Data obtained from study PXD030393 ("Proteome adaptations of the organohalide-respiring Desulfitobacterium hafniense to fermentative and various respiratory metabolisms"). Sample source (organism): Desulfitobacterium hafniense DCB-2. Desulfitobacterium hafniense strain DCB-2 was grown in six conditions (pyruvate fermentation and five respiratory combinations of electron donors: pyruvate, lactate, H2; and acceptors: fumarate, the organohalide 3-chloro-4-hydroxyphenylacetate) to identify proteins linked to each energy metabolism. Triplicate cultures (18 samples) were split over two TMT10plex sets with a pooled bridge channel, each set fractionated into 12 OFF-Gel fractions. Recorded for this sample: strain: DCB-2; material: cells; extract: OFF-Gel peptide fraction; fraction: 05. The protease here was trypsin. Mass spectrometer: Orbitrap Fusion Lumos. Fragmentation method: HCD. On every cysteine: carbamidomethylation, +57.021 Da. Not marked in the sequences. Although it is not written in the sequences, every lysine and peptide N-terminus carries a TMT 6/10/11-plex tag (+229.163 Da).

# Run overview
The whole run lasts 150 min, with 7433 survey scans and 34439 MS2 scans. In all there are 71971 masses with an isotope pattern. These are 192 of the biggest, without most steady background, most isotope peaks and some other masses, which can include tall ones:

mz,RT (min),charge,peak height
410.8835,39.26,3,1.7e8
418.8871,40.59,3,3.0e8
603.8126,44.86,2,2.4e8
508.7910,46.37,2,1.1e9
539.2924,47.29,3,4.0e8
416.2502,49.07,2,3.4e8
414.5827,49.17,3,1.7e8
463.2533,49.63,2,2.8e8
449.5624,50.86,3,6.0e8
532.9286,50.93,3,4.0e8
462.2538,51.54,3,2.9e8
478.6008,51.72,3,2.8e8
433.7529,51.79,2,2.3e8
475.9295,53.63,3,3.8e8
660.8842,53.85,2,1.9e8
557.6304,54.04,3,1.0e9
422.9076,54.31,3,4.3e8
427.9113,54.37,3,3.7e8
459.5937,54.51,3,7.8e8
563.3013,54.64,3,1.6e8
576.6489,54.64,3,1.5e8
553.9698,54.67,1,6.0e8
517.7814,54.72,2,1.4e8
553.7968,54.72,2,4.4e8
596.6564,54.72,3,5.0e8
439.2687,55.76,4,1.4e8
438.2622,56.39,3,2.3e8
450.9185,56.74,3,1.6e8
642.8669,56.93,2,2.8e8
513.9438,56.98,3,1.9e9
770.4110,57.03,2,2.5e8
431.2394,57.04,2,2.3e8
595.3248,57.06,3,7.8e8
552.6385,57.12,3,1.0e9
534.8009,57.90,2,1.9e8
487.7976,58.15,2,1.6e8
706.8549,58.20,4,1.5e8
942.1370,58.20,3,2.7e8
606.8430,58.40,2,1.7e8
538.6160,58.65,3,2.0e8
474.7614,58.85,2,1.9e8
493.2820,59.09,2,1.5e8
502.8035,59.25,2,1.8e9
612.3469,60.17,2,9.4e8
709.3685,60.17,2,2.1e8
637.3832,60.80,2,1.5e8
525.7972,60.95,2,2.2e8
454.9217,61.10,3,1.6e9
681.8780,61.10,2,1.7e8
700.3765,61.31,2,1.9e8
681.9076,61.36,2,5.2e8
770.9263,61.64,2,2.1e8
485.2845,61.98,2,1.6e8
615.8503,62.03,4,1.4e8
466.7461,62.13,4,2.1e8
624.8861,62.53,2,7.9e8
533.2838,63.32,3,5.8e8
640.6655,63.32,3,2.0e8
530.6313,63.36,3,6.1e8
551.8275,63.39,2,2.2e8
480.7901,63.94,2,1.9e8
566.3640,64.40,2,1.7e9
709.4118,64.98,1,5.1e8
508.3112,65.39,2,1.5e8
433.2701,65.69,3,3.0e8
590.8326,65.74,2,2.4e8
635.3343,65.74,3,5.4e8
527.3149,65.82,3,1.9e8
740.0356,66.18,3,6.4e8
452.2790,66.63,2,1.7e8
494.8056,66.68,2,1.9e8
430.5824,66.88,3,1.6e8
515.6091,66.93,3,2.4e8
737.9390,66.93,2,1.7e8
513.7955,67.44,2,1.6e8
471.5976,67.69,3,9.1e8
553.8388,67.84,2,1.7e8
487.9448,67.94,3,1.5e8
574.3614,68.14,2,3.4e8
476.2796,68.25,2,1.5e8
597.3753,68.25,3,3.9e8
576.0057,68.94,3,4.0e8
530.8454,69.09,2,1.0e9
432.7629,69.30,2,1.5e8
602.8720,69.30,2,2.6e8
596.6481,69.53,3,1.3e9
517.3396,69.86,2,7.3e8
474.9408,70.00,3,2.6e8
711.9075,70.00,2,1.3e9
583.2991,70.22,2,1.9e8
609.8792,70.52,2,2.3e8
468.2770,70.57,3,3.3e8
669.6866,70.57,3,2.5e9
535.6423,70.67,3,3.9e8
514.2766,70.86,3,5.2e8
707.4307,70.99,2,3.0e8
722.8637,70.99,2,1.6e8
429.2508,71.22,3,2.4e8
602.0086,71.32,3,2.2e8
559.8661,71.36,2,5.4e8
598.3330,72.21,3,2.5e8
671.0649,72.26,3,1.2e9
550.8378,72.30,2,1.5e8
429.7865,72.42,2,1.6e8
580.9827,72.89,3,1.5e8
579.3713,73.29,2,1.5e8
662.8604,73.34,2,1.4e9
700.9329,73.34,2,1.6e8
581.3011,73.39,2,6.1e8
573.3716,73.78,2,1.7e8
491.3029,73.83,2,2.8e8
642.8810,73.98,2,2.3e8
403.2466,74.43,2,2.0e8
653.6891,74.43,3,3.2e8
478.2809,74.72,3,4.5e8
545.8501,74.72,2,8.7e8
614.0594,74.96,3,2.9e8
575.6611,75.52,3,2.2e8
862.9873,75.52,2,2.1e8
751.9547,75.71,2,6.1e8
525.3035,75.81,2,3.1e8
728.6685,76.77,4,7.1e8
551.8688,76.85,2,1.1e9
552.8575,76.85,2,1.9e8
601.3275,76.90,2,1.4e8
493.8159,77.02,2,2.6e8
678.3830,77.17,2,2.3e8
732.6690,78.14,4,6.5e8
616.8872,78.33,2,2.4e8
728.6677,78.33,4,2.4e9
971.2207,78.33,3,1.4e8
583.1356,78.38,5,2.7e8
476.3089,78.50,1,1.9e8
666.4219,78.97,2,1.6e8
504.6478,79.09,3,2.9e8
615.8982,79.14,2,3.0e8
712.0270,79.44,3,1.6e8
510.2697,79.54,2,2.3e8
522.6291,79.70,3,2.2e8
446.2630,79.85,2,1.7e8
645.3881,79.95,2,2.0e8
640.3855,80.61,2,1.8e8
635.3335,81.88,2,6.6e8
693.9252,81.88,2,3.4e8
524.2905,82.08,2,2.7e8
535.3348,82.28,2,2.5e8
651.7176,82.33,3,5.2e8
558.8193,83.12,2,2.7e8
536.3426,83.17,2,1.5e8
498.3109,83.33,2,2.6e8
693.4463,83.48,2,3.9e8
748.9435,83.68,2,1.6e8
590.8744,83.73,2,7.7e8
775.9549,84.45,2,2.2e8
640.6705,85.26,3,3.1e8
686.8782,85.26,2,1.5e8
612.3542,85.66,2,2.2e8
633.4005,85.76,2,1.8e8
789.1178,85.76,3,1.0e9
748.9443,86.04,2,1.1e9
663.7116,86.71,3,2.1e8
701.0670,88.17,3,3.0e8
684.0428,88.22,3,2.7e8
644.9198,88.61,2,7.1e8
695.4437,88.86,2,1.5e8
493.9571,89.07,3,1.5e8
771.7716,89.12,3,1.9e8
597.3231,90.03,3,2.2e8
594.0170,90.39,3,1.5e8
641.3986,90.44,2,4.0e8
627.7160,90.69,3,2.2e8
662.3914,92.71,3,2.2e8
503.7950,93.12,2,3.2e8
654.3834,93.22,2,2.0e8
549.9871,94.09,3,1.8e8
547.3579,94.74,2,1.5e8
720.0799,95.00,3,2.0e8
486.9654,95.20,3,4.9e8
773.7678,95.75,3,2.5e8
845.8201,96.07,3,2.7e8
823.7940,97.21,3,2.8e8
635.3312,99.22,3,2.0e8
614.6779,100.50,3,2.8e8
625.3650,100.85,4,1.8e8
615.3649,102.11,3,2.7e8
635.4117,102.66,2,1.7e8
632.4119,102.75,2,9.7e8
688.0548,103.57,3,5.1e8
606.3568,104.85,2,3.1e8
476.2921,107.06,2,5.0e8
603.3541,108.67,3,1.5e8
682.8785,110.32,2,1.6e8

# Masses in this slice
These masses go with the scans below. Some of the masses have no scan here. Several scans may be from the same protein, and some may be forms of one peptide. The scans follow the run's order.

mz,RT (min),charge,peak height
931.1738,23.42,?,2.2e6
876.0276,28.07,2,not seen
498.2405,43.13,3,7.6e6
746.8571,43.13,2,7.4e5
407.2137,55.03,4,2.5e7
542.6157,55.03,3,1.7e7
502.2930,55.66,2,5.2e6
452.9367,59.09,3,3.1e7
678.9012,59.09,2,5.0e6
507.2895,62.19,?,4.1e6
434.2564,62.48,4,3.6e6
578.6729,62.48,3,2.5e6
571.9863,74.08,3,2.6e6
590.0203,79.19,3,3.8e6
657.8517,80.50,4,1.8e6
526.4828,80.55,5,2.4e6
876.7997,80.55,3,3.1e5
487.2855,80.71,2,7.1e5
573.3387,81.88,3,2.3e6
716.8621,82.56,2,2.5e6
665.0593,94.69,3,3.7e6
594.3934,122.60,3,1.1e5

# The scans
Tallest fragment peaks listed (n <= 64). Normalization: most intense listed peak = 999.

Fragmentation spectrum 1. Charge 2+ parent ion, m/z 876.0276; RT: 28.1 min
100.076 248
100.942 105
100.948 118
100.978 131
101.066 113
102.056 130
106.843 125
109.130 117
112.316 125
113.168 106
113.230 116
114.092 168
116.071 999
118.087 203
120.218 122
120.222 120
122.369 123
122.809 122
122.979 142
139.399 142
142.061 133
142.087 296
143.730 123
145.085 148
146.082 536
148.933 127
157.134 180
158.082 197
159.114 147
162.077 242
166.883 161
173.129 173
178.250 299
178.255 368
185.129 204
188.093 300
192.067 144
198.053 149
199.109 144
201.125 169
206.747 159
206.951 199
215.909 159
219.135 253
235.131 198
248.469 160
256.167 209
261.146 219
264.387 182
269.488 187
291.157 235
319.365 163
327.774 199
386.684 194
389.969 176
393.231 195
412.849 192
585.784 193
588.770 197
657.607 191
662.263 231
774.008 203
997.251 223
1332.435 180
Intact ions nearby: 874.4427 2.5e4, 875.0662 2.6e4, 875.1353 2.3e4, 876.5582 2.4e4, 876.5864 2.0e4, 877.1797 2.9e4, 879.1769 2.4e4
Call: none found

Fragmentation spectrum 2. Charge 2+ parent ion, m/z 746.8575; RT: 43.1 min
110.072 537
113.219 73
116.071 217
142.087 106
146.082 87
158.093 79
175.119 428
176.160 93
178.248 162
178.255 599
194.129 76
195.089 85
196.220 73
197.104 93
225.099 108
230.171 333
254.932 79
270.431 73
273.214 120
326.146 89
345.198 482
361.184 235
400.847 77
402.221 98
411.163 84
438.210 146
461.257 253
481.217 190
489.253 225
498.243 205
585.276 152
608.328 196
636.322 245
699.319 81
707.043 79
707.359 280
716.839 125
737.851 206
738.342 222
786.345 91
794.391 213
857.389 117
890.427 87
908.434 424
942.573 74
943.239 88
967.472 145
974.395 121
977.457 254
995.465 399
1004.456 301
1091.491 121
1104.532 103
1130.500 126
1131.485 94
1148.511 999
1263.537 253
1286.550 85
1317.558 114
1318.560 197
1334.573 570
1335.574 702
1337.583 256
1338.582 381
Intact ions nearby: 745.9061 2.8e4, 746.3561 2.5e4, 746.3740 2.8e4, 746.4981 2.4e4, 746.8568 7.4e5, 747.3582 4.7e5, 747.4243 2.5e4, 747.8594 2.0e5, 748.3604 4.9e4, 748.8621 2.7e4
Call: DGSFASNSHGER
Posterior probability: 99%
Marked peaks:
110.072 537 imm(H)
113.219 73 none
116.071 217 none
142.087 106 none
146.082 87 none
158.093 79 y_1-NH3
175.119 428 y_1
176.160 93 none
178.248 162 none
178.255 599 none
194.129 76 none
195.089 85 int. HG
196.220 73 none
197.104 93 int. SH-CO
225.099 108 int. SH
230.171 333 tag ion
254.932 79 none
270.431 73 none
273.214 120 none
326.146 89 none
345.198 482 b_1
361.184 235 y_3
400.847 77 none
402.221 98 b_2
411.163 84 int. SHGE
438.210 146 none
461.257 253 a_3
481.217 190 y_4-NH3
489.253 225 b_3
498.243 205 y_4
585.276 152 y_5
608.328 196 a_4
636.322 245 b_4
699.319 81 y_6
707.043 79 none
707.359 280 b_5
716.839 125 none
737.851 206 parent-H2O++
738.342 222 parent-NH3++
786.345 91 y_7
794.391 213 b_6
857.389 117 y_8
890.427 87 b_7-H2O
908.434 424 b_7
942.573 74 none
943.239 88 none
967.472 145 a_8
974.395 121 none
977.457 254 b_8-H2O
995.465 399 b_8
1004.456 301 y_9
1091.491 121 y_10
1104.532 103 none
1130.500 126 y_11-H2O
1131.485 94 y_11-NH3
1148.511 999 y_11
1263.537 253 none
1286.550 85 none
1317.558 114 none
1318.560 197 none
1334.573 570 none
1335.574 702 none
1337.583 256 none
1338.582 381 none

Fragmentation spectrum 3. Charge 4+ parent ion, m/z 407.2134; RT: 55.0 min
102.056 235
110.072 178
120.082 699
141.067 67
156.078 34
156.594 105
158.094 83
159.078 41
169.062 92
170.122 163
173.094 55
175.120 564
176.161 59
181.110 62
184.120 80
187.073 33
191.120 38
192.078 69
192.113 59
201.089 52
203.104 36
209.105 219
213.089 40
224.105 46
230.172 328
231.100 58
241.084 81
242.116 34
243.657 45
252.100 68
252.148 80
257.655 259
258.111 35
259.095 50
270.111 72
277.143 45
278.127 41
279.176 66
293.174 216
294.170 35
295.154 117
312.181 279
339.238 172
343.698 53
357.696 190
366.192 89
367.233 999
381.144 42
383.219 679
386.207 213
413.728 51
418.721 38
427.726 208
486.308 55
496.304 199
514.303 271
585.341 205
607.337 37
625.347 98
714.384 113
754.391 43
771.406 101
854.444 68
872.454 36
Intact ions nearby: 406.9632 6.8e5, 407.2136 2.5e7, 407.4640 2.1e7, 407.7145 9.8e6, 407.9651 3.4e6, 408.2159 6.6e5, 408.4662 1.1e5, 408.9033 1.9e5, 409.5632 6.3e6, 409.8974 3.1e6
Call: HFAEGTEEIAHR
Posterior probability: 99%
Marked peaks:
102.056 235 imm(E)
110.072 178 imm(H)
120.082 699 imm(F)
141.067 67 int. GT-H2O
156.078 34 none
156.594 105 y_2++
158.094 83 y_1-NH3
159.078 41 int. GT
169.062 92 int. EG-H2O
170.122 163 none
173.094 55 int. AE-CO
175.120 564 y_1
176.161 59 none
181.110 62 int. AH-CO
184.120 80 b_1++
187.073 33 int. EG
191.120 38 none
192.078 69 none
192.113 59 y_3++
201.089 52 int. AE
203.104 36 int. TE-CO
209.105 219 int. AH
213.089 40 int. TE-H2O
224.105 46 none
230.172 328 tag ion
231.100 58 int. TE
241.084 81 int. EE-H2O
242.116 34 none
243.657 45 none
252.100 68 none
252.148 80 none
257.655 259 b_2++
258.111 35 int. AEG
259.095 50 int. EE
270.111 72 none
277.143 45 none
278.127 41 none
279.176 66 none
293.174 216 b_3++
294.170 35 y_2-H2O
295.154 117 y_2-NH3
312.181 279 y_2
339.238 172 a_1
343.698 53 none
357.696 190 b_4++
366.192 89 y_3-NH3
367.233 999 b_1
381.144 42 none
383.219 679 y_3
386.207 213 b_5++
413.728 51 none
418.721 38 none
427.726 208 b_6-H2O++
486.308 55 a_2
496.304 199 y_4
514.303 271 b_2
585.341 205 b_3
607.337 37 y_5-H2O
625.347 98 y_5
714.384 113 b_4
754.391 43 y_6
771.406 101 b_5
854.444 68 b_6-H2O
872.454 36 b_6

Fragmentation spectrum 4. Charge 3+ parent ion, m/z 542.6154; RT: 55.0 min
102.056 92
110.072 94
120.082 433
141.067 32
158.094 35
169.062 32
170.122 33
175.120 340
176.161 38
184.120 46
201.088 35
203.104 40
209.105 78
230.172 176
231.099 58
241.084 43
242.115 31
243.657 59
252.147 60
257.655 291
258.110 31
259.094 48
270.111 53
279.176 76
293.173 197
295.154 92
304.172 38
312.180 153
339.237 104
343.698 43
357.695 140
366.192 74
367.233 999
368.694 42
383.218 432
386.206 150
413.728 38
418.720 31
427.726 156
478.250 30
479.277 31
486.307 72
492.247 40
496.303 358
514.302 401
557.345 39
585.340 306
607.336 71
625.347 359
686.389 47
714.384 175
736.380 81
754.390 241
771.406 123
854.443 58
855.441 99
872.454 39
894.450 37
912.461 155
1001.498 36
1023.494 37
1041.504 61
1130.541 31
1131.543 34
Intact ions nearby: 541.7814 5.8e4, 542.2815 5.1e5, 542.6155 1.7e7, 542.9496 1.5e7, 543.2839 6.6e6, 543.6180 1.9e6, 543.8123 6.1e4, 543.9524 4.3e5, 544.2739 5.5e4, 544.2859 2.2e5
The same neutral mass as scan 3, in a different charge state and at about the same time. Shared peaks include scan 3's b_5++, b_6, y_1, y_2, y_3, y_4, y_5 and y_6.
Call: HFAEGTEEIAHR
Posterior probability: 99%
Marked peaks:
102.056 92 imm(E)
110.072 94 imm(H)
120.082 433 imm(F)
141.067 32 none
158.094 35 y_1-NH3
169.062 32 none
170.122 33 none
175.120 340 y_1
176.161 38 none
184.120 46 b_1++
201.088 35 int. AE
203.104 40 int. TE-CO
209.105 78 int. AH
230.172 176 tag ion
231.099 58 int. TE
241.084 43 int. EE-H2O
242.115 31 none
243.657 59 none
252.147 60 none
257.655 291 b_2++
258.110 31 int. AEG
259.094 48 int. EE
270.111 53 none
279.176 76 none
293.173 197 b_3++
295.154 92 y_2-NH3
304.172 38 y_5-H2O++
312.180 153 y_2
339.237 104 a_1
343.698 43 none
357.695 140 b_4++
366.192 74 y_3-NH3
367.233 999 b_1
368.694 42 y_6-H2O++
383.218 432 y_3
386.206 150 b_5++
413.728 38 none
418.720 31 none
427.726 156 b_6-H2O++
478.250 30 none
479.277 31 y_4-NH3
486.307 72 a_2
492.247 40 b_7-H2O++
496.303 358 y_4
514.302 401 b_2
557.345 39 a_3
585.340 306 b_3
607.336 71 y_5-H2O
625.347 359 y_5
686.389 47 a_4
714.384 175 b_4
736.380 81 y_6-H2O
754.390 241 y_6
771.406 123 b_5
854.443 58 b_6-H2O
855.441 99 y_7
872.454 39 b_6
894.450 37 y_8-H2O
912.461 155 y_8
1001.498 36 b_7
1023.494 37 y_9-H2O
1041.504 61 y_9
1130.541 31 b_8
1131.543 34 b_8 isotope

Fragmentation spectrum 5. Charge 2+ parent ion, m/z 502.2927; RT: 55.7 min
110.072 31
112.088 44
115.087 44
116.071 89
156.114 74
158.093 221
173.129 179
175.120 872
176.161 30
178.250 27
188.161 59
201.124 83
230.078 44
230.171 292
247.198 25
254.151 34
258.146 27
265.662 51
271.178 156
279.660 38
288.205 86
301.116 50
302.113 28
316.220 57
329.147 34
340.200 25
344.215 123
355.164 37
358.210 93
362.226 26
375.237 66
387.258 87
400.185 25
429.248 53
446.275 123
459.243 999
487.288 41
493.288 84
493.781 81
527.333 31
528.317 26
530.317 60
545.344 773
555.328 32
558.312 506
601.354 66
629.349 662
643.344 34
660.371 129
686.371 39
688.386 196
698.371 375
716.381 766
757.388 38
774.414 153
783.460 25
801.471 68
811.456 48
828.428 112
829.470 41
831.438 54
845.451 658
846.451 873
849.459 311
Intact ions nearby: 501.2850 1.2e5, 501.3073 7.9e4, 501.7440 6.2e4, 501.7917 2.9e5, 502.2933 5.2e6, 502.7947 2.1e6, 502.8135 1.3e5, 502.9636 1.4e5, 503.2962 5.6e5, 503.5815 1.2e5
Call: NDVASIR
Posterior probability: 99%
Marked peaks:
110.072 31 none
112.088 44 imm(R-NH3)
115.087 44 none
116.071 89 none
156.114 74 none
158.093 221 y_1-NH3
173.129 179 int. SI-CO
175.120 872 y_1
176.161 30 none
178.250 27 none
188.161 59 none
201.124 83 int. SI
230.078 44 none
230.171 292 tag ion
247.198 25 none
254.151 34 none
258.146 27 int. VAS
265.662 51 none
271.178 156 y_2-NH3
279.660 38 none
288.205 86 y_2
301.116 50 none
302.113 28 none
316.220 57 a_1
329.147 34 none
340.200 25 none
344.215 123 b_1
355.164 37 none
358.210 93 y_3-NH3
362.226 26 none
375.237 66 y_3
387.258 87 none
400.185 25 none
429.248 53 y_4-NH3
446.275 123 y_4
459.243 999 b_2
487.288 41 none
493.288 84 parent-H2O++
493.781 81 parent-NH3++
527.333 31 y_5-H2O
528.317 26 y_5-NH3
530.317 60 a_3
545.344 773 y_5
555.328 32 none
558.312 506 b_3
601.354 66 a_4
629.349 662 b_4
643.344 34 y_6-NH3
660.371 129 y_6
686.371 39 none
688.386 196 a_5
698.371 375 b_5-H2O
716.381 766 b_5
757.388 38 none
774.414 153 none
783.460 25 none
801.471 68 a_6
811.456 48 b_6-H2O
828.428 112 none
829.470 41 b_6
831.438 54 none
845.451 658 none
846.451 873 none
849.459 311 none

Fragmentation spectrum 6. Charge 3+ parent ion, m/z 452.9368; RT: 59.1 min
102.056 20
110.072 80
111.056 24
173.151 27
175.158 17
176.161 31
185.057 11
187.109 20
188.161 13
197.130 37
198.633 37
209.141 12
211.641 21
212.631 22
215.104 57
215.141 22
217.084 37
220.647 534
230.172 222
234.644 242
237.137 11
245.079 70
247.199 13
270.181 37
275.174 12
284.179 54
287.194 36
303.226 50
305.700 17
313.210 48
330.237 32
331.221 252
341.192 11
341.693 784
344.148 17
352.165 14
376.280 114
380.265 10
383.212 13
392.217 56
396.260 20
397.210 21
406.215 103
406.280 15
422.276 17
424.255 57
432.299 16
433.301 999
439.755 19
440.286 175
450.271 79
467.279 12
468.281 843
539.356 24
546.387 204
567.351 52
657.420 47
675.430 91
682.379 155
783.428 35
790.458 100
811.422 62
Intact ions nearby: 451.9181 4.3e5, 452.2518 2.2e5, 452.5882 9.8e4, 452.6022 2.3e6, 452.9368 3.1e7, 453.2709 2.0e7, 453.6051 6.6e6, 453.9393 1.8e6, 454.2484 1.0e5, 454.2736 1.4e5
Call: THVDEIGK
Posterior probability: 99%
Marked peaks:
102.056 20 imm(E)
110.072 80 imm(H)
111.056 24 none
173.151 27 none
175.158 17 none
176.161 31 none
185.057 11 none
187.109 20 int. VD-CO
188.161 13 none
197.130 37 none
198.633 37 none
209.141 12 int. HV-CO
211.641 21 none
212.631 22 none
215.104 57 int. VD
215.141 22 none
217.084 37 int. DE-CO
220.647 534 none
230.172 222 tag ion
234.644 242 b_2++
237.137 11 int. HV
245.079 70 int. DE
247.199 13 none
270.181 37 none
275.174 12 b_3-H2O++
284.179 54 b_3++
287.194 36 none
303.226 50 a_1
305.700 17 none
313.210 48 none
330.237 32 none
331.221 252 b_1
341.192 11 none
341.693 784 b_4++
344.148 17 int. VDE
352.165 14 int. HVD
376.280 114 y_1
380.265 10 none
383.212 13 none
392.217 56 none
396.260 20 none
397.210 21 b_5-H2O++
406.215 103 b_5++
406.280 15 none
422.276 17 none
424.255 57 none
432.299 16 none
433.301 999 y_2
439.755 19 none
440.286 175 a_2
450.271 79 b_2-H2O
467.279 12 none
468.281 843 b_2
539.356 24 a_3
546.387 204 y_3
567.351 52 b_3
657.420 47 y_4-H2O
675.430 91 y_4
682.379 155 b_4
783.428 35 a_5
790.458 100 y_5
811.422 62 b_5

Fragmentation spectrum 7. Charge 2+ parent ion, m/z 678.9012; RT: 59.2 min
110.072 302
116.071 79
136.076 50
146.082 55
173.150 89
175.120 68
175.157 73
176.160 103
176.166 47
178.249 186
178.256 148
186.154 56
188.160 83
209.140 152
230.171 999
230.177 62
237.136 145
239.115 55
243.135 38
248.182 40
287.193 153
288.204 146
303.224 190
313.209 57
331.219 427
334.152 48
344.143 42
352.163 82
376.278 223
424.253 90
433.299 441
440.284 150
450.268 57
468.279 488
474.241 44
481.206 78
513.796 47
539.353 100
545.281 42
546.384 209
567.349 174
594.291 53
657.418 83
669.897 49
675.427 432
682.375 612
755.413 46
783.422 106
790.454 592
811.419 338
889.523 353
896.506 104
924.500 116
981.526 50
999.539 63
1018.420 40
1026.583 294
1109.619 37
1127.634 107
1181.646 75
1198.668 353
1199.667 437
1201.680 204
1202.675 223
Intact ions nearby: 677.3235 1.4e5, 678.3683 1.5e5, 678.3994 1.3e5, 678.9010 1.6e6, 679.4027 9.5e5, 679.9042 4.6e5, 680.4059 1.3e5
The same neutral mass as scan 6, in a different charge state and at about the same time. Shared peaks include that scan's b_3, b_4, b_5, y_1, y_2, y_3, y_4 and y_5.
Call: THVDEIGK
Posterior probability: 99%
Marked peaks:
110.072 302 imm(H)
116.071 79 none
136.076 50 none
146.082 55 none
173.150 89 none
175.120 68 none
175.157 73 none
176.160 103 none
176.166 47 none
178.249 186 none
178.256 148 none
186.154 56 none
188.160 83 none
209.140 152 int. HV-CO
230.171 999 tag ion
230.177 62 none
237.136 145 int. HV
239.115 55 none
243.135 38 int. EI
248.182 40 none
287.193 153 none
288.204 146 none
303.224 190 a_1
313.209 57 none
331.219 427 b_1
334.152 48 none
344.143 42 none
352.163 82 int. HVD
376.278 223 y_1
424.253 90 none
433.299 441 y_2
440.284 150 a_2
450.268 57 b_2-H2O
468.279 488 b_2
474.241 44 none
481.206 78 int. HVDE
513.796 47 y_7++
539.353 100 a_3
545.281 42 none
546.384 209 y_3
567.349 174 b_3
594.291 53 none
657.418 83 y_4-H2O
669.897 49 parent-H2O++
675.427 432 y_4
682.375 612 b_4
755.413 46 none
783.422 106 a_5
790.454 592 y_5
811.419 338 b_5
889.523 353 y_6
896.506 104 a_6
924.500 116 b_6
981.526 50 b_7
999.539 63 none
1018.420 40 none
1026.583 294 y_7
1109.619 37 none
1127.634 107 none
1181.646 75 none
1198.668 353 none
1199.667 437 none
1201.680 204 none
1202.675 223 none

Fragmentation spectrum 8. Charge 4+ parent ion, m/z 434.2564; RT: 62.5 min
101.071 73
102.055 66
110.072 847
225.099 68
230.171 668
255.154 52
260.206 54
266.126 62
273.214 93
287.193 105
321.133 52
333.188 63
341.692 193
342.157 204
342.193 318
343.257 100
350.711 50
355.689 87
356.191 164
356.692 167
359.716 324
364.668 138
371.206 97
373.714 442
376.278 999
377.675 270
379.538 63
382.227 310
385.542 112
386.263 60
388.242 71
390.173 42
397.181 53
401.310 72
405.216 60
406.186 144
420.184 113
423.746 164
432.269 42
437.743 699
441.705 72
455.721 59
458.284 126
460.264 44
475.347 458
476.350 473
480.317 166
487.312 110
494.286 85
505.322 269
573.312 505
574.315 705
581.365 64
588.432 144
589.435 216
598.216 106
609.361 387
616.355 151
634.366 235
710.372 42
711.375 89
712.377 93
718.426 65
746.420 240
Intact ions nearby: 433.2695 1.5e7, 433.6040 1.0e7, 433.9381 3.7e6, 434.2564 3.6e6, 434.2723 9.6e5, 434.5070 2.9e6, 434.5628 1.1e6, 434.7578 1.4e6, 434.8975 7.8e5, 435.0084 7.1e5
Call: LHEHQLIEEK
Posterior probability: 99%
Marked peaks:
101.071 73 imm(Q)
102.055 66 imm(E)
110.072 847 imm(H)
225.099 68 none
230.171 668 tag ion
255.154 52 none
260.206 54 none
266.126 62 none
273.214 93 none
287.193 105 none
321.133 52 none
333.188 63 none
341.692 193 none
342.157 204 none
342.193 318 none
343.257 100 b_1
350.711 50 none
355.689 87 none
356.191 164 none
356.692 167 none
359.716 324 none
364.668 138 none
371.206 97 none
373.714 442 b_4++
376.278 999 y_1
377.675 270 none
379.538 63 none
382.227 310 none
385.542 112 none
386.263 60 none
388.242 71 none
390.173 42 none
397.181 53 none
401.310 72 none
405.216 60 none
406.186 144 none
420.184 113 none
423.746 164 none
432.269 42 none
437.743 699 b_5++
441.705 72 none
455.721 59 none
458.284 126 none
460.264 44 none
475.347 458 none
476.350 473 none
480.317 166 b_2
487.312 110 y_2-H2O
494.286 85 b_6++
505.322 269 y_2
573.312 505 none
574.315 705 none
581.365 64 a_3
588.432 144 none
589.435 216 none
598.216 106 none
609.361 387 b_3
616.355 151 y_3-H2O
634.366 235 y_3
710.372 42 none
711.375 89 none
712.377 93 none
718.426 65 a_4
746.420 240 b_4

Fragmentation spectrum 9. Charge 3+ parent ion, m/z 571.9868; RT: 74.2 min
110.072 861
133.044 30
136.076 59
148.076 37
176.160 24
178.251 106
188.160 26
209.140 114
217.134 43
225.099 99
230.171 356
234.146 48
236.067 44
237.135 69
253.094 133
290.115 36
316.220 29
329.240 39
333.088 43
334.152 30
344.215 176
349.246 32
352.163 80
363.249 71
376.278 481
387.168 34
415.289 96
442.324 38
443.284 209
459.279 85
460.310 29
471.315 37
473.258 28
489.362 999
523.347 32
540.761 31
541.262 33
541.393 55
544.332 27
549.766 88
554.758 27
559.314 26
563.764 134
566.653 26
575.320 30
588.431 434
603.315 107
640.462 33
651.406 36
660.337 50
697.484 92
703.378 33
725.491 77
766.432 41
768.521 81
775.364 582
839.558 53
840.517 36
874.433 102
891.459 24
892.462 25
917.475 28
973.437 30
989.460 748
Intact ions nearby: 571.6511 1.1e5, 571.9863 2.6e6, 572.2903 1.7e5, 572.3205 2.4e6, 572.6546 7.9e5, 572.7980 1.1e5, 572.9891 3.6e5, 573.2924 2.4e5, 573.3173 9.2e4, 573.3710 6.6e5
Call: NVCGDVDHVLK
Posterior probability: 99%
Marked peaks:
110.072 861 imm(H)
133.044 30 imm(C(cam))
136.076 59 none
148.076 37 none
176.160 24 none
178.251 106 none
188.160 26 none
209.140 114 int. HV-CO
217.134 43 none
225.099 99 int. DH-CO
230.171 356 tag ion
234.146 48 none
236.067 44 none
237.135 69 int. HV
253.094 133 int. DH
290.115 36 none
316.220 29 a_1
329.240 39 none
333.088 43 int. CGD
334.152 30 none
344.215 176 b_1
349.246 32 none
352.163 80 int. VDH
363.249 71 y_4++
376.278 481 y_1
387.168 34 none
415.289 96 a_2
442.324 38 none
443.284 209 b_2
459.279 85 none
460.310 29 none
471.315 37 none
473.258 28 none
489.362 999 y_2
523.347 32 none
540.761 31 none
541.262 33 none
541.393 55 none
544.332 27 none
549.766 88 none
554.758 27 b_8-H2O++
559.314 26 none
563.764 134 b_8++
566.653 26 none
575.320 30 a_3
588.431 434 y_3
603.315 107 b_3
640.462 33 none
651.406 36 none
660.337 50 b_4
697.484 92 none
703.378 33 none
725.491 77 y_4
766.432 41 none
768.521 81 none
775.364 582 b_5
839.558 53 none
840.517 36 y_5
874.433 102 b_6
891.459 24 none
892.462 25 none
917.475 28 none
973.437 30 none
989.460 748 b_7

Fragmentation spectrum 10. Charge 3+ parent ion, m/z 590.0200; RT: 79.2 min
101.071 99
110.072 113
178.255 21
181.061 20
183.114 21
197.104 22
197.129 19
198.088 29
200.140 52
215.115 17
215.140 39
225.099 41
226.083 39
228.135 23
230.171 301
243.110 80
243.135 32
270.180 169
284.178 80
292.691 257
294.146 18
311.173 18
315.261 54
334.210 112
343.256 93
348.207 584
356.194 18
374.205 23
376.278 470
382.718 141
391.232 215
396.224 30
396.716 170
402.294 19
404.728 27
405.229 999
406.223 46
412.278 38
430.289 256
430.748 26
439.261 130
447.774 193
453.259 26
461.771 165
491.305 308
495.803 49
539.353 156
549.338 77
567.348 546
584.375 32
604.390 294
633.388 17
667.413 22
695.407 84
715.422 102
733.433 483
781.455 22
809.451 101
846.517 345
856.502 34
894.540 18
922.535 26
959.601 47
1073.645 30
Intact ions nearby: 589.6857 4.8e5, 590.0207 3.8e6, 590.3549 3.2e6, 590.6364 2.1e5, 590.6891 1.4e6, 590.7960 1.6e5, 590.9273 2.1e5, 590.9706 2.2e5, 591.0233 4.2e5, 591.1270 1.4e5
Call: ISHQNIIEIDK
Posterior probability: 99%
Marked peaks:
101.071 99 imm(Q)
110.072 113 imm(H)
178.255 21 none
181.061 20 none
183.114 21 none
197.104 22 int. SH-CO
197.129 19 none
198.088 29 none
200.140 52 int. NI-CO
215.115 17 int. QN-CO
215.140 39 int. IE-CO
225.099 41 int. SH
226.083 39 none
228.135 23 int. NI
230.171 301 tag ion
243.110 80 int. QN
243.135 32 int. IE
270.180 169 none
284.178 80 b_3++
292.691 257 none
294.146 18 none
311.173 18 none
315.261 54 a_1
334.210 112 none
343.256 93 b_1
348.207 584 b_4++
356.194 18 int. QNI
374.205 23 none
376.278 470 y_1
382.718 141 none
391.232 215 none
396.224 30 b_5-H2O++
396.716 170 b_5-NH3++
402.294 19 a_2
404.728 27 none
405.229 999 b_5++
406.223 46 none
412.278 38 b_2-H2O
430.289 256 b_2
430.748 26 none
439.261 130 none
447.774 193 none
453.259 26 b_6-NH3++
461.771 165 b_6++
491.305 308 y_2
495.803 49 none
539.353 156 a_3
549.338 77 b_3-H2O
567.348 546 b_3
584.375 32 none
604.390 294 y_3
633.388 17 none
667.413 22 a_4
695.407 84 b_4
715.422 102 y_4-H2O
733.433 483 y_4
781.455 22 a_5
809.451 101 b_5
846.517 345 y_5
856.502 34 none
894.540 18 a_6
922.535 26 b_6
959.601 47 y_6
1073.645 30 y_7

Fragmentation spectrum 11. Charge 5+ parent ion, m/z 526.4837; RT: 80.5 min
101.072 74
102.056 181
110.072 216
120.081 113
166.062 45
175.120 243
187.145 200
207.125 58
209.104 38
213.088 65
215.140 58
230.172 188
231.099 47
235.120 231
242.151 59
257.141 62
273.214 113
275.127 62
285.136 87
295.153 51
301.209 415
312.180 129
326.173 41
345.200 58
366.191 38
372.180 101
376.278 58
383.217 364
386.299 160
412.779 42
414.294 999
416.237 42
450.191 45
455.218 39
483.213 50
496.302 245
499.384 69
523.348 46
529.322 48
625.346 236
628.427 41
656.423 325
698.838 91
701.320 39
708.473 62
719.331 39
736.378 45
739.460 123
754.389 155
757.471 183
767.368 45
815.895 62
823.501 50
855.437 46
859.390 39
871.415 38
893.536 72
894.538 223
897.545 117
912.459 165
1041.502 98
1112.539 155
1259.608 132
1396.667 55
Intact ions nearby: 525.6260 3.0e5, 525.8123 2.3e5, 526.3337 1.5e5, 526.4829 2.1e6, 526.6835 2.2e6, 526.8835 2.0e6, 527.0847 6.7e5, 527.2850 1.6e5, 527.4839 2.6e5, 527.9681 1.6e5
Relative to scan 3, this peptide measures about 1002.56 Da heavier. Recurring here: scan 3's y_1, y_2, y_3, y_4, y_5 and y_6.
Call: ALIETLQPHHFAEGTEEIAHR
Posterior probability: 99%
Marked peaks:
101.072 74 imm(Q)
102.056 181 imm(E)
110.072 216 imm(H)
120.081 113 imm(F)
166.062 45 none
175.120 243 y_1
187.145 200 int. TL-CO
207.125 58 int. PH-CO
209.104 38 int. AH
213.088 65 int. ET-H2O
215.140 58 int. TL
230.172 188 tag ion
231.099 47 int. ET
235.120 231 int. PH
242.151 59 int. LQ
257.141 62 int. HF-CO
273.214 113 a_1
275.127 62 int. HH
285.136 87 int. HF
295.153 51 y_2-NH3
301.209 415 b_1
312.180 129 y_2
326.173 41 none
345.200 58 none
366.191 38 y_3-NH3
372.180 101 int. PHH
376.278 58 none
383.217 364 y_3
386.299 160 a_2
412.779 42 none
414.294 999 b_2
416.237 42 none
450.191 45 none
455.218 39 none
483.213 50 none
496.302 245 y_4
499.384 69 a_3
523.348 46 none
529.322 48 none
625.346 236 y_5
628.427 41 a_4
656.423 325 b_4
698.838 91 y_12++
701.320 39 none
708.473 62 none
719.331 39 int. PHHFAE
736.378 45 y_6-H2O
739.460 123 b_5-H2O
754.389 155 y_6
757.471 183 b_5
767.368 45 y_13++
815.895 62 y_14++
823.501 50 none
855.437 46 y_7
859.390 39 none
871.415 38 y_15-NH3++
893.536 72 none
894.538 223 none
897.545 117 none
912.459 165 y_8
1041.502 98 y_9
1112.539 155 y_10
1259.608 132 y_11
1396.667 55 y_12

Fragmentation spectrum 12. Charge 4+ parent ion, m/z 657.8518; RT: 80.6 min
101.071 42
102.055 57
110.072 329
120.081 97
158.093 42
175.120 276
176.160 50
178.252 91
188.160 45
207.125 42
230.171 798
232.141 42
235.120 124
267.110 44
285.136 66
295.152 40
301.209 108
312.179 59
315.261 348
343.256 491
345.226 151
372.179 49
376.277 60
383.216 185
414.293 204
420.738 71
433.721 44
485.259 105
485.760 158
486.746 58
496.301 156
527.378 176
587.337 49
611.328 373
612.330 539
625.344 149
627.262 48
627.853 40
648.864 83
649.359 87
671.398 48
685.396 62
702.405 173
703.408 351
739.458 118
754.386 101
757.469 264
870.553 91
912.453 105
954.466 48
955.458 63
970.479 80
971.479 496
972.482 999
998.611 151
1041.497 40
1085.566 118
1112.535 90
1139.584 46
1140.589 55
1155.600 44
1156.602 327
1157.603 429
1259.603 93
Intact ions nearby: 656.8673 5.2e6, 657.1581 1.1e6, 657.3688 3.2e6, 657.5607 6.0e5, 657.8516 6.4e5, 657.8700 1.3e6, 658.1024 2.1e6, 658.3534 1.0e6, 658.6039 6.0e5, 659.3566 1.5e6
Same neutral mass as scan 11, at another charge and at about the same time. Recurring here: that scan's y_3, y_4, y_5, y_6, y_8, y_9, y_10 and y_11.
Call: ALIETLQPHHFAEGTEEIAHR
Posterior probability: 99%
Marked peaks:
101.071 42 imm(Q)
102.055 57 imm(E)
110.072 329 imm(H)
120.081 97 imm(F)
158.093 42 y_1-NH3
175.120 276 y_1
176.160 50 none
178.252 91 none
188.160 45 none
207.125 42 none
230.171 798 tag ion
232.141 42 none
235.120 124 none
267.110 44 none
285.136 66 none
295.152 40 y_2-NH3
301.209 108 b_1
312.179 59 y_2
315.261 348 none
343.256 491 none
345.226 151 none
372.179 49 int. PHH
376.277 60 none
383.216 185 y_3
414.293 204 b_2
420.738 71 none
433.721 44 none
485.259 105 none
485.760 158 none
486.746 58 none
496.301 156 y_4
527.378 176 b_3
587.337 49 none
611.328 373 none
612.330 539 none
625.344 149 y_5
627.262 48 none
627.853 40 none
648.864 83 none
649.359 87 none
671.398 48 none
685.396 62 b_10++
702.405 173 none
703.408 351 none
739.458 118 b_5-H2O
754.386 101 y_6
757.469 264 b_5
870.553 91 b_6
912.453 105 y_8
954.466 48 none
955.458 63 none
970.479 80 none
971.479 496 none
972.482 999 none
998.611 151 b_7
1041.497 40 y_9
1085.566 118 none
1112.535 90 y_10
1139.584 46 none
1140.589 55 none
1155.600 44 none
1156.602 327 none
1157.603 429 none
1259.603 93 y_11
Probable co-eluting peptide: LPFDHELGR [z=2] - y_2 = 232.141; y_3 = 345.226; y_5 = 611.328; b_4 = 702.405; y_8 = 970.479

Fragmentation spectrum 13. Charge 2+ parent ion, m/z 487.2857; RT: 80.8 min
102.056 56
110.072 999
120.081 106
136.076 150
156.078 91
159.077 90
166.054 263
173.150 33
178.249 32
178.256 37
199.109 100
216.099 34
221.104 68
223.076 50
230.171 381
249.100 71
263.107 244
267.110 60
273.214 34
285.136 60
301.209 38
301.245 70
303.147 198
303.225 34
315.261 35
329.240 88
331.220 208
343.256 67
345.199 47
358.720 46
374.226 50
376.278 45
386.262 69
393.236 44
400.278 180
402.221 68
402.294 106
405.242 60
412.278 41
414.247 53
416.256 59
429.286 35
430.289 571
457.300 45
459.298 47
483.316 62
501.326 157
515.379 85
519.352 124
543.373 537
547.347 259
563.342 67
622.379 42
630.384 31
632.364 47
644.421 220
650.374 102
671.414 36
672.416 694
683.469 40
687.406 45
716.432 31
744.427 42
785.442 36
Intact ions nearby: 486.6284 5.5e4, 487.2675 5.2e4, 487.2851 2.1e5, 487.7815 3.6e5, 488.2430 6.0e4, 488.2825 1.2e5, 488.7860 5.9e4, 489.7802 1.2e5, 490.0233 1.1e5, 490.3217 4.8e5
Call: VATPIPM(ox)
Posterior probability: 45%
Next best: other (prob. 55%)
Marked peaks:
102.056 56 y_1-CH4SO
110.072 999 none
120.081 106 none
136.076 150 none
156.078 91 none
159.077 90 none
166.054 263 y_1
173.150 33 none
178.249 32 none
178.256 37 none
199.109 100 y_2-CH4SO
216.099 34 none
221.104 68 none
223.076 50 none
230.171 381 tag ion
249.100 71 none
263.107 244 y_2
267.110 60 none
273.214 34 none
285.136 60 none
301.209 38 none
301.245 70 a_1
303.147 198 none
303.225 34 none
315.261 35 none
329.240 88 b_1
331.220 208 none
343.256 67 none
345.199 47 none
358.720 46 none
374.226 50 none
376.278 45 none
386.262 69 none
393.236 44 none
400.278 180 b_2
402.221 68 none
402.294 106 none
405.242 60 none
412.278 41 none
414.247 53 none
416.256 59 none
429.286 35 none
430.289 571 none
457.300 45 none
459.298 47 none
483.316 62 b_3-H2O
501.326 157 b_3
515.379 85 none
519.352 124 none
543.373 537 none
547.347 259 none
563.342 67 none
622.379 42 none
630.384 31 none
632.364 47 none
644.421 220 none
650.374 102 none
671.414 36 none
672.416 694 none
683.469 40 none
687.406 45 none
716.432 31 none
744.427 42 none
785.442 36 none

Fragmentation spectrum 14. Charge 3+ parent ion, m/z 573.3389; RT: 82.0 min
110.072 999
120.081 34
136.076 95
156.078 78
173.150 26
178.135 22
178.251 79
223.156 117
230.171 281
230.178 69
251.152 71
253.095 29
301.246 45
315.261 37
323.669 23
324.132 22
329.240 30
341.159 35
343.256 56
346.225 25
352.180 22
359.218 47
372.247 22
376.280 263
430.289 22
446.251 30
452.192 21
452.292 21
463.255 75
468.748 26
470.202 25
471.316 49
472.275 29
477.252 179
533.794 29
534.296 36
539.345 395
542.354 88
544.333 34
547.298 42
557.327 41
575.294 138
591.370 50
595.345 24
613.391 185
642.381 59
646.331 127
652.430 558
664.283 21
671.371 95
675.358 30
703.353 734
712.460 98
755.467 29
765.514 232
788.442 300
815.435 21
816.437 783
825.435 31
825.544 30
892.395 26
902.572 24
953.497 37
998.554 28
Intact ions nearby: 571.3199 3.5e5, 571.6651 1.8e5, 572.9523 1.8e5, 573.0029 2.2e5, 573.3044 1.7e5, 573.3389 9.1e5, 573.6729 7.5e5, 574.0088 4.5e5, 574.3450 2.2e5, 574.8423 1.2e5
Call: ESEAGLHILYK
Posterior probability: 99%
Marked peaks:
110.072 999 imm(H)
120.081 34 none
136.076 95 imm(Y)
156.078 78 none
173.150 26 none
178.135 22 none
178.251 79 none
223.156 117 int. LH-CO
230.171 281 tag ion
230.178 69 none
251.152 71 int. LH
253.095 29 none
301.246 45 none
315.261 37 none
323.669 23 none
324.132 22 none
329.240 30 none
341.159 35 none
343.256 56 none
346.225 25 none
352.180 22 none
359.218 47 b_1
372.247 22 none
376.280 263 y_1
430.289 22 none
446.251 30 b_2
452.192 21 none
452.292 21 none
463.255 75 none
468.748 26 none
470.202 25 none
471.316 49 none
472.275 29 none
477.252 179 b_7++
533.794 29 b_8++
534.296 36 b_8++ isotope
539.345 395 y_2
542.354 88 none
544.333 34 none
547.298 42 a_3
557.327 41 none
575.294 138 b_3
591.370 50 none
595.345 24 none
613.391 185 none
642.381 59 none
646.331 127 b_4
652.430 558 y_3
664.283 21 none
671.371 95 none
675.358 30 a_5
703.353 734 b_5
712.460 98 none
755.467 29 none
765.514 232 y_4
788.442 300 a_6
815.435 21 none
816.437 783 b_6
825.435 31 none
825.544 30 none
892.395 26 none
902.572 24 y_5
953.497 37 b_7
998.554 28 none

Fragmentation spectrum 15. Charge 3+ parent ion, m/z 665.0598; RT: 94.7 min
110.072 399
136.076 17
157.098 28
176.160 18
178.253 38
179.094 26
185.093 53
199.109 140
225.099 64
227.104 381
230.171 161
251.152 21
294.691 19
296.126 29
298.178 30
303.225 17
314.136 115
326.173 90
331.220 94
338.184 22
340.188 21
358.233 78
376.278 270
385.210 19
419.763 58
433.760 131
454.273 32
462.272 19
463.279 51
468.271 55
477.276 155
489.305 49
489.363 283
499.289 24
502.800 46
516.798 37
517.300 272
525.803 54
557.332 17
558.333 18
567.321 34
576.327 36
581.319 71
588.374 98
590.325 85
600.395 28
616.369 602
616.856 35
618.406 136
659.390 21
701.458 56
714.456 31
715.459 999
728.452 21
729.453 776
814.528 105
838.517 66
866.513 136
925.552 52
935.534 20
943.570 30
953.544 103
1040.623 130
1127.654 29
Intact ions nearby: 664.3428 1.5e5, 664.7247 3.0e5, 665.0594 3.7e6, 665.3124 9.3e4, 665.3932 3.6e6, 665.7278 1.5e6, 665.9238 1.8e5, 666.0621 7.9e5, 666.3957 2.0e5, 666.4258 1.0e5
Call: TWVLHSPEVPEIK
Posterior probability: 99%
Marked peaks:
110.072 399 imm(H)
136.076 17 none
157.098 28 int. SP-CO
176.160 18 none
178.253 38 none
179.094 26 none
185.093 53 int. SP
199.109 140 int. PE-CO
225.099 64 int. HS
227.104 381 int. PE
230.171 161 tag ion
251.152 21 int. LH
294.691 19 none
296.126 29 int. SPE-H2O
298.178 30 none
303.225 17 a_1
314.136 115 int. SPE
326.173 90 int. PEV
331.220 94 b_1
338.184 22 int. LHS
340.188 21 int. PEI
358.233 78 y_4++
376.278 270 y_1
385.210 19 none
419.763 58 none
433.760 131 b_5++
454.273 32 none
462.272 19 none
463.279 51 y_6-H2O++
468.271 55 b_6-H2O++
477.276 155 b_6++
489.305 49 a_2
489.363 283 y_2
499.289 24 b_2-H2O
502.800 46 none
516.798 37 b_7-H2O++
517.300 272 b_2
525.803 54 b_7++
557.332 17 none
558.333 18 none
567.321 34 none
576.327 36 none
581.319 71 b_8-H2O++
588.374 98 a_3
590.325 85 b_8++
600.395 28 y_3-H2O
616.369 602 b_3
616.856 35 none
618.406 136 y_3
659.390 21 parent-NH3+++
701.458 56 a_4
714.456 31 none
715.459 999 y_4
728.452 21 none
729.453 776 b_4
814.528 105 y_5
838.517 66 a_5
866.513 136 b_5
925.552 52 y_6-H2O
935.534 20 b_6-H2O
943.570 30 y_6
953.544 103 b_6
1040.623 130 y_7
1127.654 29 y_8

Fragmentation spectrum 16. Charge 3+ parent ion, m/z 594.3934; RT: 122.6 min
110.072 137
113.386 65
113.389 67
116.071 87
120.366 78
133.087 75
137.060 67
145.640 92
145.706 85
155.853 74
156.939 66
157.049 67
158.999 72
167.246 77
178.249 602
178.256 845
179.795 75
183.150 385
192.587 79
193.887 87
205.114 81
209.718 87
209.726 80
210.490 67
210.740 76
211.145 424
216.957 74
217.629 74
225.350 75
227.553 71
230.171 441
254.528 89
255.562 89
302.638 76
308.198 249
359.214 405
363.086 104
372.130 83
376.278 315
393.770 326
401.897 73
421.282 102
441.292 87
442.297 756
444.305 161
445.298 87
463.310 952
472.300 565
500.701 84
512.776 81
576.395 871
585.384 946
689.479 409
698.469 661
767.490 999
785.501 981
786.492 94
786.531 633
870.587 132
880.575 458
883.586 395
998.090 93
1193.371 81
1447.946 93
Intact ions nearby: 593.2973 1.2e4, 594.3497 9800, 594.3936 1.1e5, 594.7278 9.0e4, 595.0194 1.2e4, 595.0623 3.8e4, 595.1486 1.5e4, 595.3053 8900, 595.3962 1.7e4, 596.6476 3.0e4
Call: EIILSLPPLISK
Posterior probability: 99%
Marked peaks:
110.072 137 none
113.386 65 none
113.389 67 none
116.071 87 none
120.366 78 none
133.087 75 none
137.060 67 none
145.640 92 none
145.706 85 none
155.853 74 none
156.939 66 none
157.049 67 none
158.999 72 none
167.246 77 none
178.249 602 none
178.256 845 none
179.795 75 none
183.150 385 int. LP-CO
192.587 79 none
193.887 87 none
205.114 81 none
209.718 87 none
209.726 80 none
210.490 67 none
210.740 76 none
211.145 424 int. LP
216.957 74 none
217.629 74 none
225.350 75 none
227.553 71 none
230.171 441 tag ion
254.528 89 none
255.562 89 none
302.638 76 none
308.198 249 int. LPP
359.214 405 b_1
363.086 104 none
372.130 83 none
376.278 315 y_1
393.770 326 y_5++
401.897 73 none
421.282 102 int. LPPL
441.292 87 none
442.297 756 y_6++
444.305 161 a_2
445.298 87 y_2-H2O
463.310 952 y_2
472.300 565 b_2
500.701 84 none
512.776 81 none
576.395 871 y_3
585.384 946 b_3
689.479 409 y_4
698.469 661 b_4
767.490 999 b_5-H2O
785.501 981 b_5
786.492 94 none
786.531 633 y_5
870.587 132 none
880.575 458 b_6-H2O
883.586 395 y_6
998.090 93 none
1193.371 81 none
1447.946 93 none

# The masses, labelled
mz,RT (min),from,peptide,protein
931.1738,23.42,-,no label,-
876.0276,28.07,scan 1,no label,-
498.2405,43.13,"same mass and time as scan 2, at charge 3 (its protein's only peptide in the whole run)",DGSFASNSHGER,"Transcriptional regulator, XRE family (B8FYC1) (rests on one peptide)"
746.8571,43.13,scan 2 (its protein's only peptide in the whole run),DGSFASNSHGER,"Transcriptional regulator, XRE family (B8FYC1) (rests on one peptide)"
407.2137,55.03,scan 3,HFAEGTEEIAHR,DUF4317 family protein (B8FUA8)
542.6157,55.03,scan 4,HFAEGTEEIAHR,DUF4317 family protein (B8FUA8)
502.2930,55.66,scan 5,NDVASIR,DUF4317 family protein (B8FUA8)
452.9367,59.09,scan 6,THVDEIGK,Type IV pilus assembly PilZ (B8FTP8)
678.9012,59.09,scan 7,THVDEIGK,Type IV pilus assembly PilZ (B8FTP8)
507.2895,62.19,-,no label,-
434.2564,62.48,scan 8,LHEHQLIEEK,"Transcriptional regulator, PadR-like family (B8FX15)"
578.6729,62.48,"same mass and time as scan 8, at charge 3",LHEHQLIEEK,"Transcriptional regulator, PadR-like family (B8FX15)"
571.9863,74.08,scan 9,NVCGDVDHVLK,Serine/threonine protein kinase (B8FRF8)
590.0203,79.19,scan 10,ISHQNIIEIDK,Serine/threonine protein kinase (B8FRF8)
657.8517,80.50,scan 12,ALIETLQPHHFAEGTEEIAHR,DUF4317 family protein (B8FUA8)
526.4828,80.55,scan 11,ALIETLQPHHFAEGTEEIAHR,DUF4317 family protein (B8FUA8)
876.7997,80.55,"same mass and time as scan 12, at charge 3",ALIETLQPHHFAEGTEEIAHR,DUF4317 family protein (B8FUA8)
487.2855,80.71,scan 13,VATPIPM(ox) (only a guess),"Type IV pilus assembly PilZ (B8FTP8), if the peptide is right"
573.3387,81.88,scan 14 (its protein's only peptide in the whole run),ESEAGLHILYK,60 kDa chaperonin (B8FVZ7) (rests on one peptide)
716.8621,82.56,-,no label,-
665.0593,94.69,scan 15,TWVLHSPEVPEIK,"Transcriptional regulator, PadR-like family (B8FX15)"
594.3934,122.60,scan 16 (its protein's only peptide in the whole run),EIILSLPPLISK,trpF (rests on one peptide)

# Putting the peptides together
- Scans 3, 4, 5, 11 and 12: 3 peptides of DUF4317 family protein (Dhaf_2494, B8FUA8). These scans cover residues 4-10 and 90-110 of its 387 residues.
- Scans 8 and 15: 2 peptides of Transcriptional regulator, PadR-like family (Dhaf_0838, B8FX15). These scans cover residues 81-93 and 175-184 of its 305 residues.
- Scans 9 and 10: 2 peptides of Serine/threonine protein kinase (Dhaf_2036, B8FRF8). These scans cover residues 334-344 and 543-553 of its 709 residues.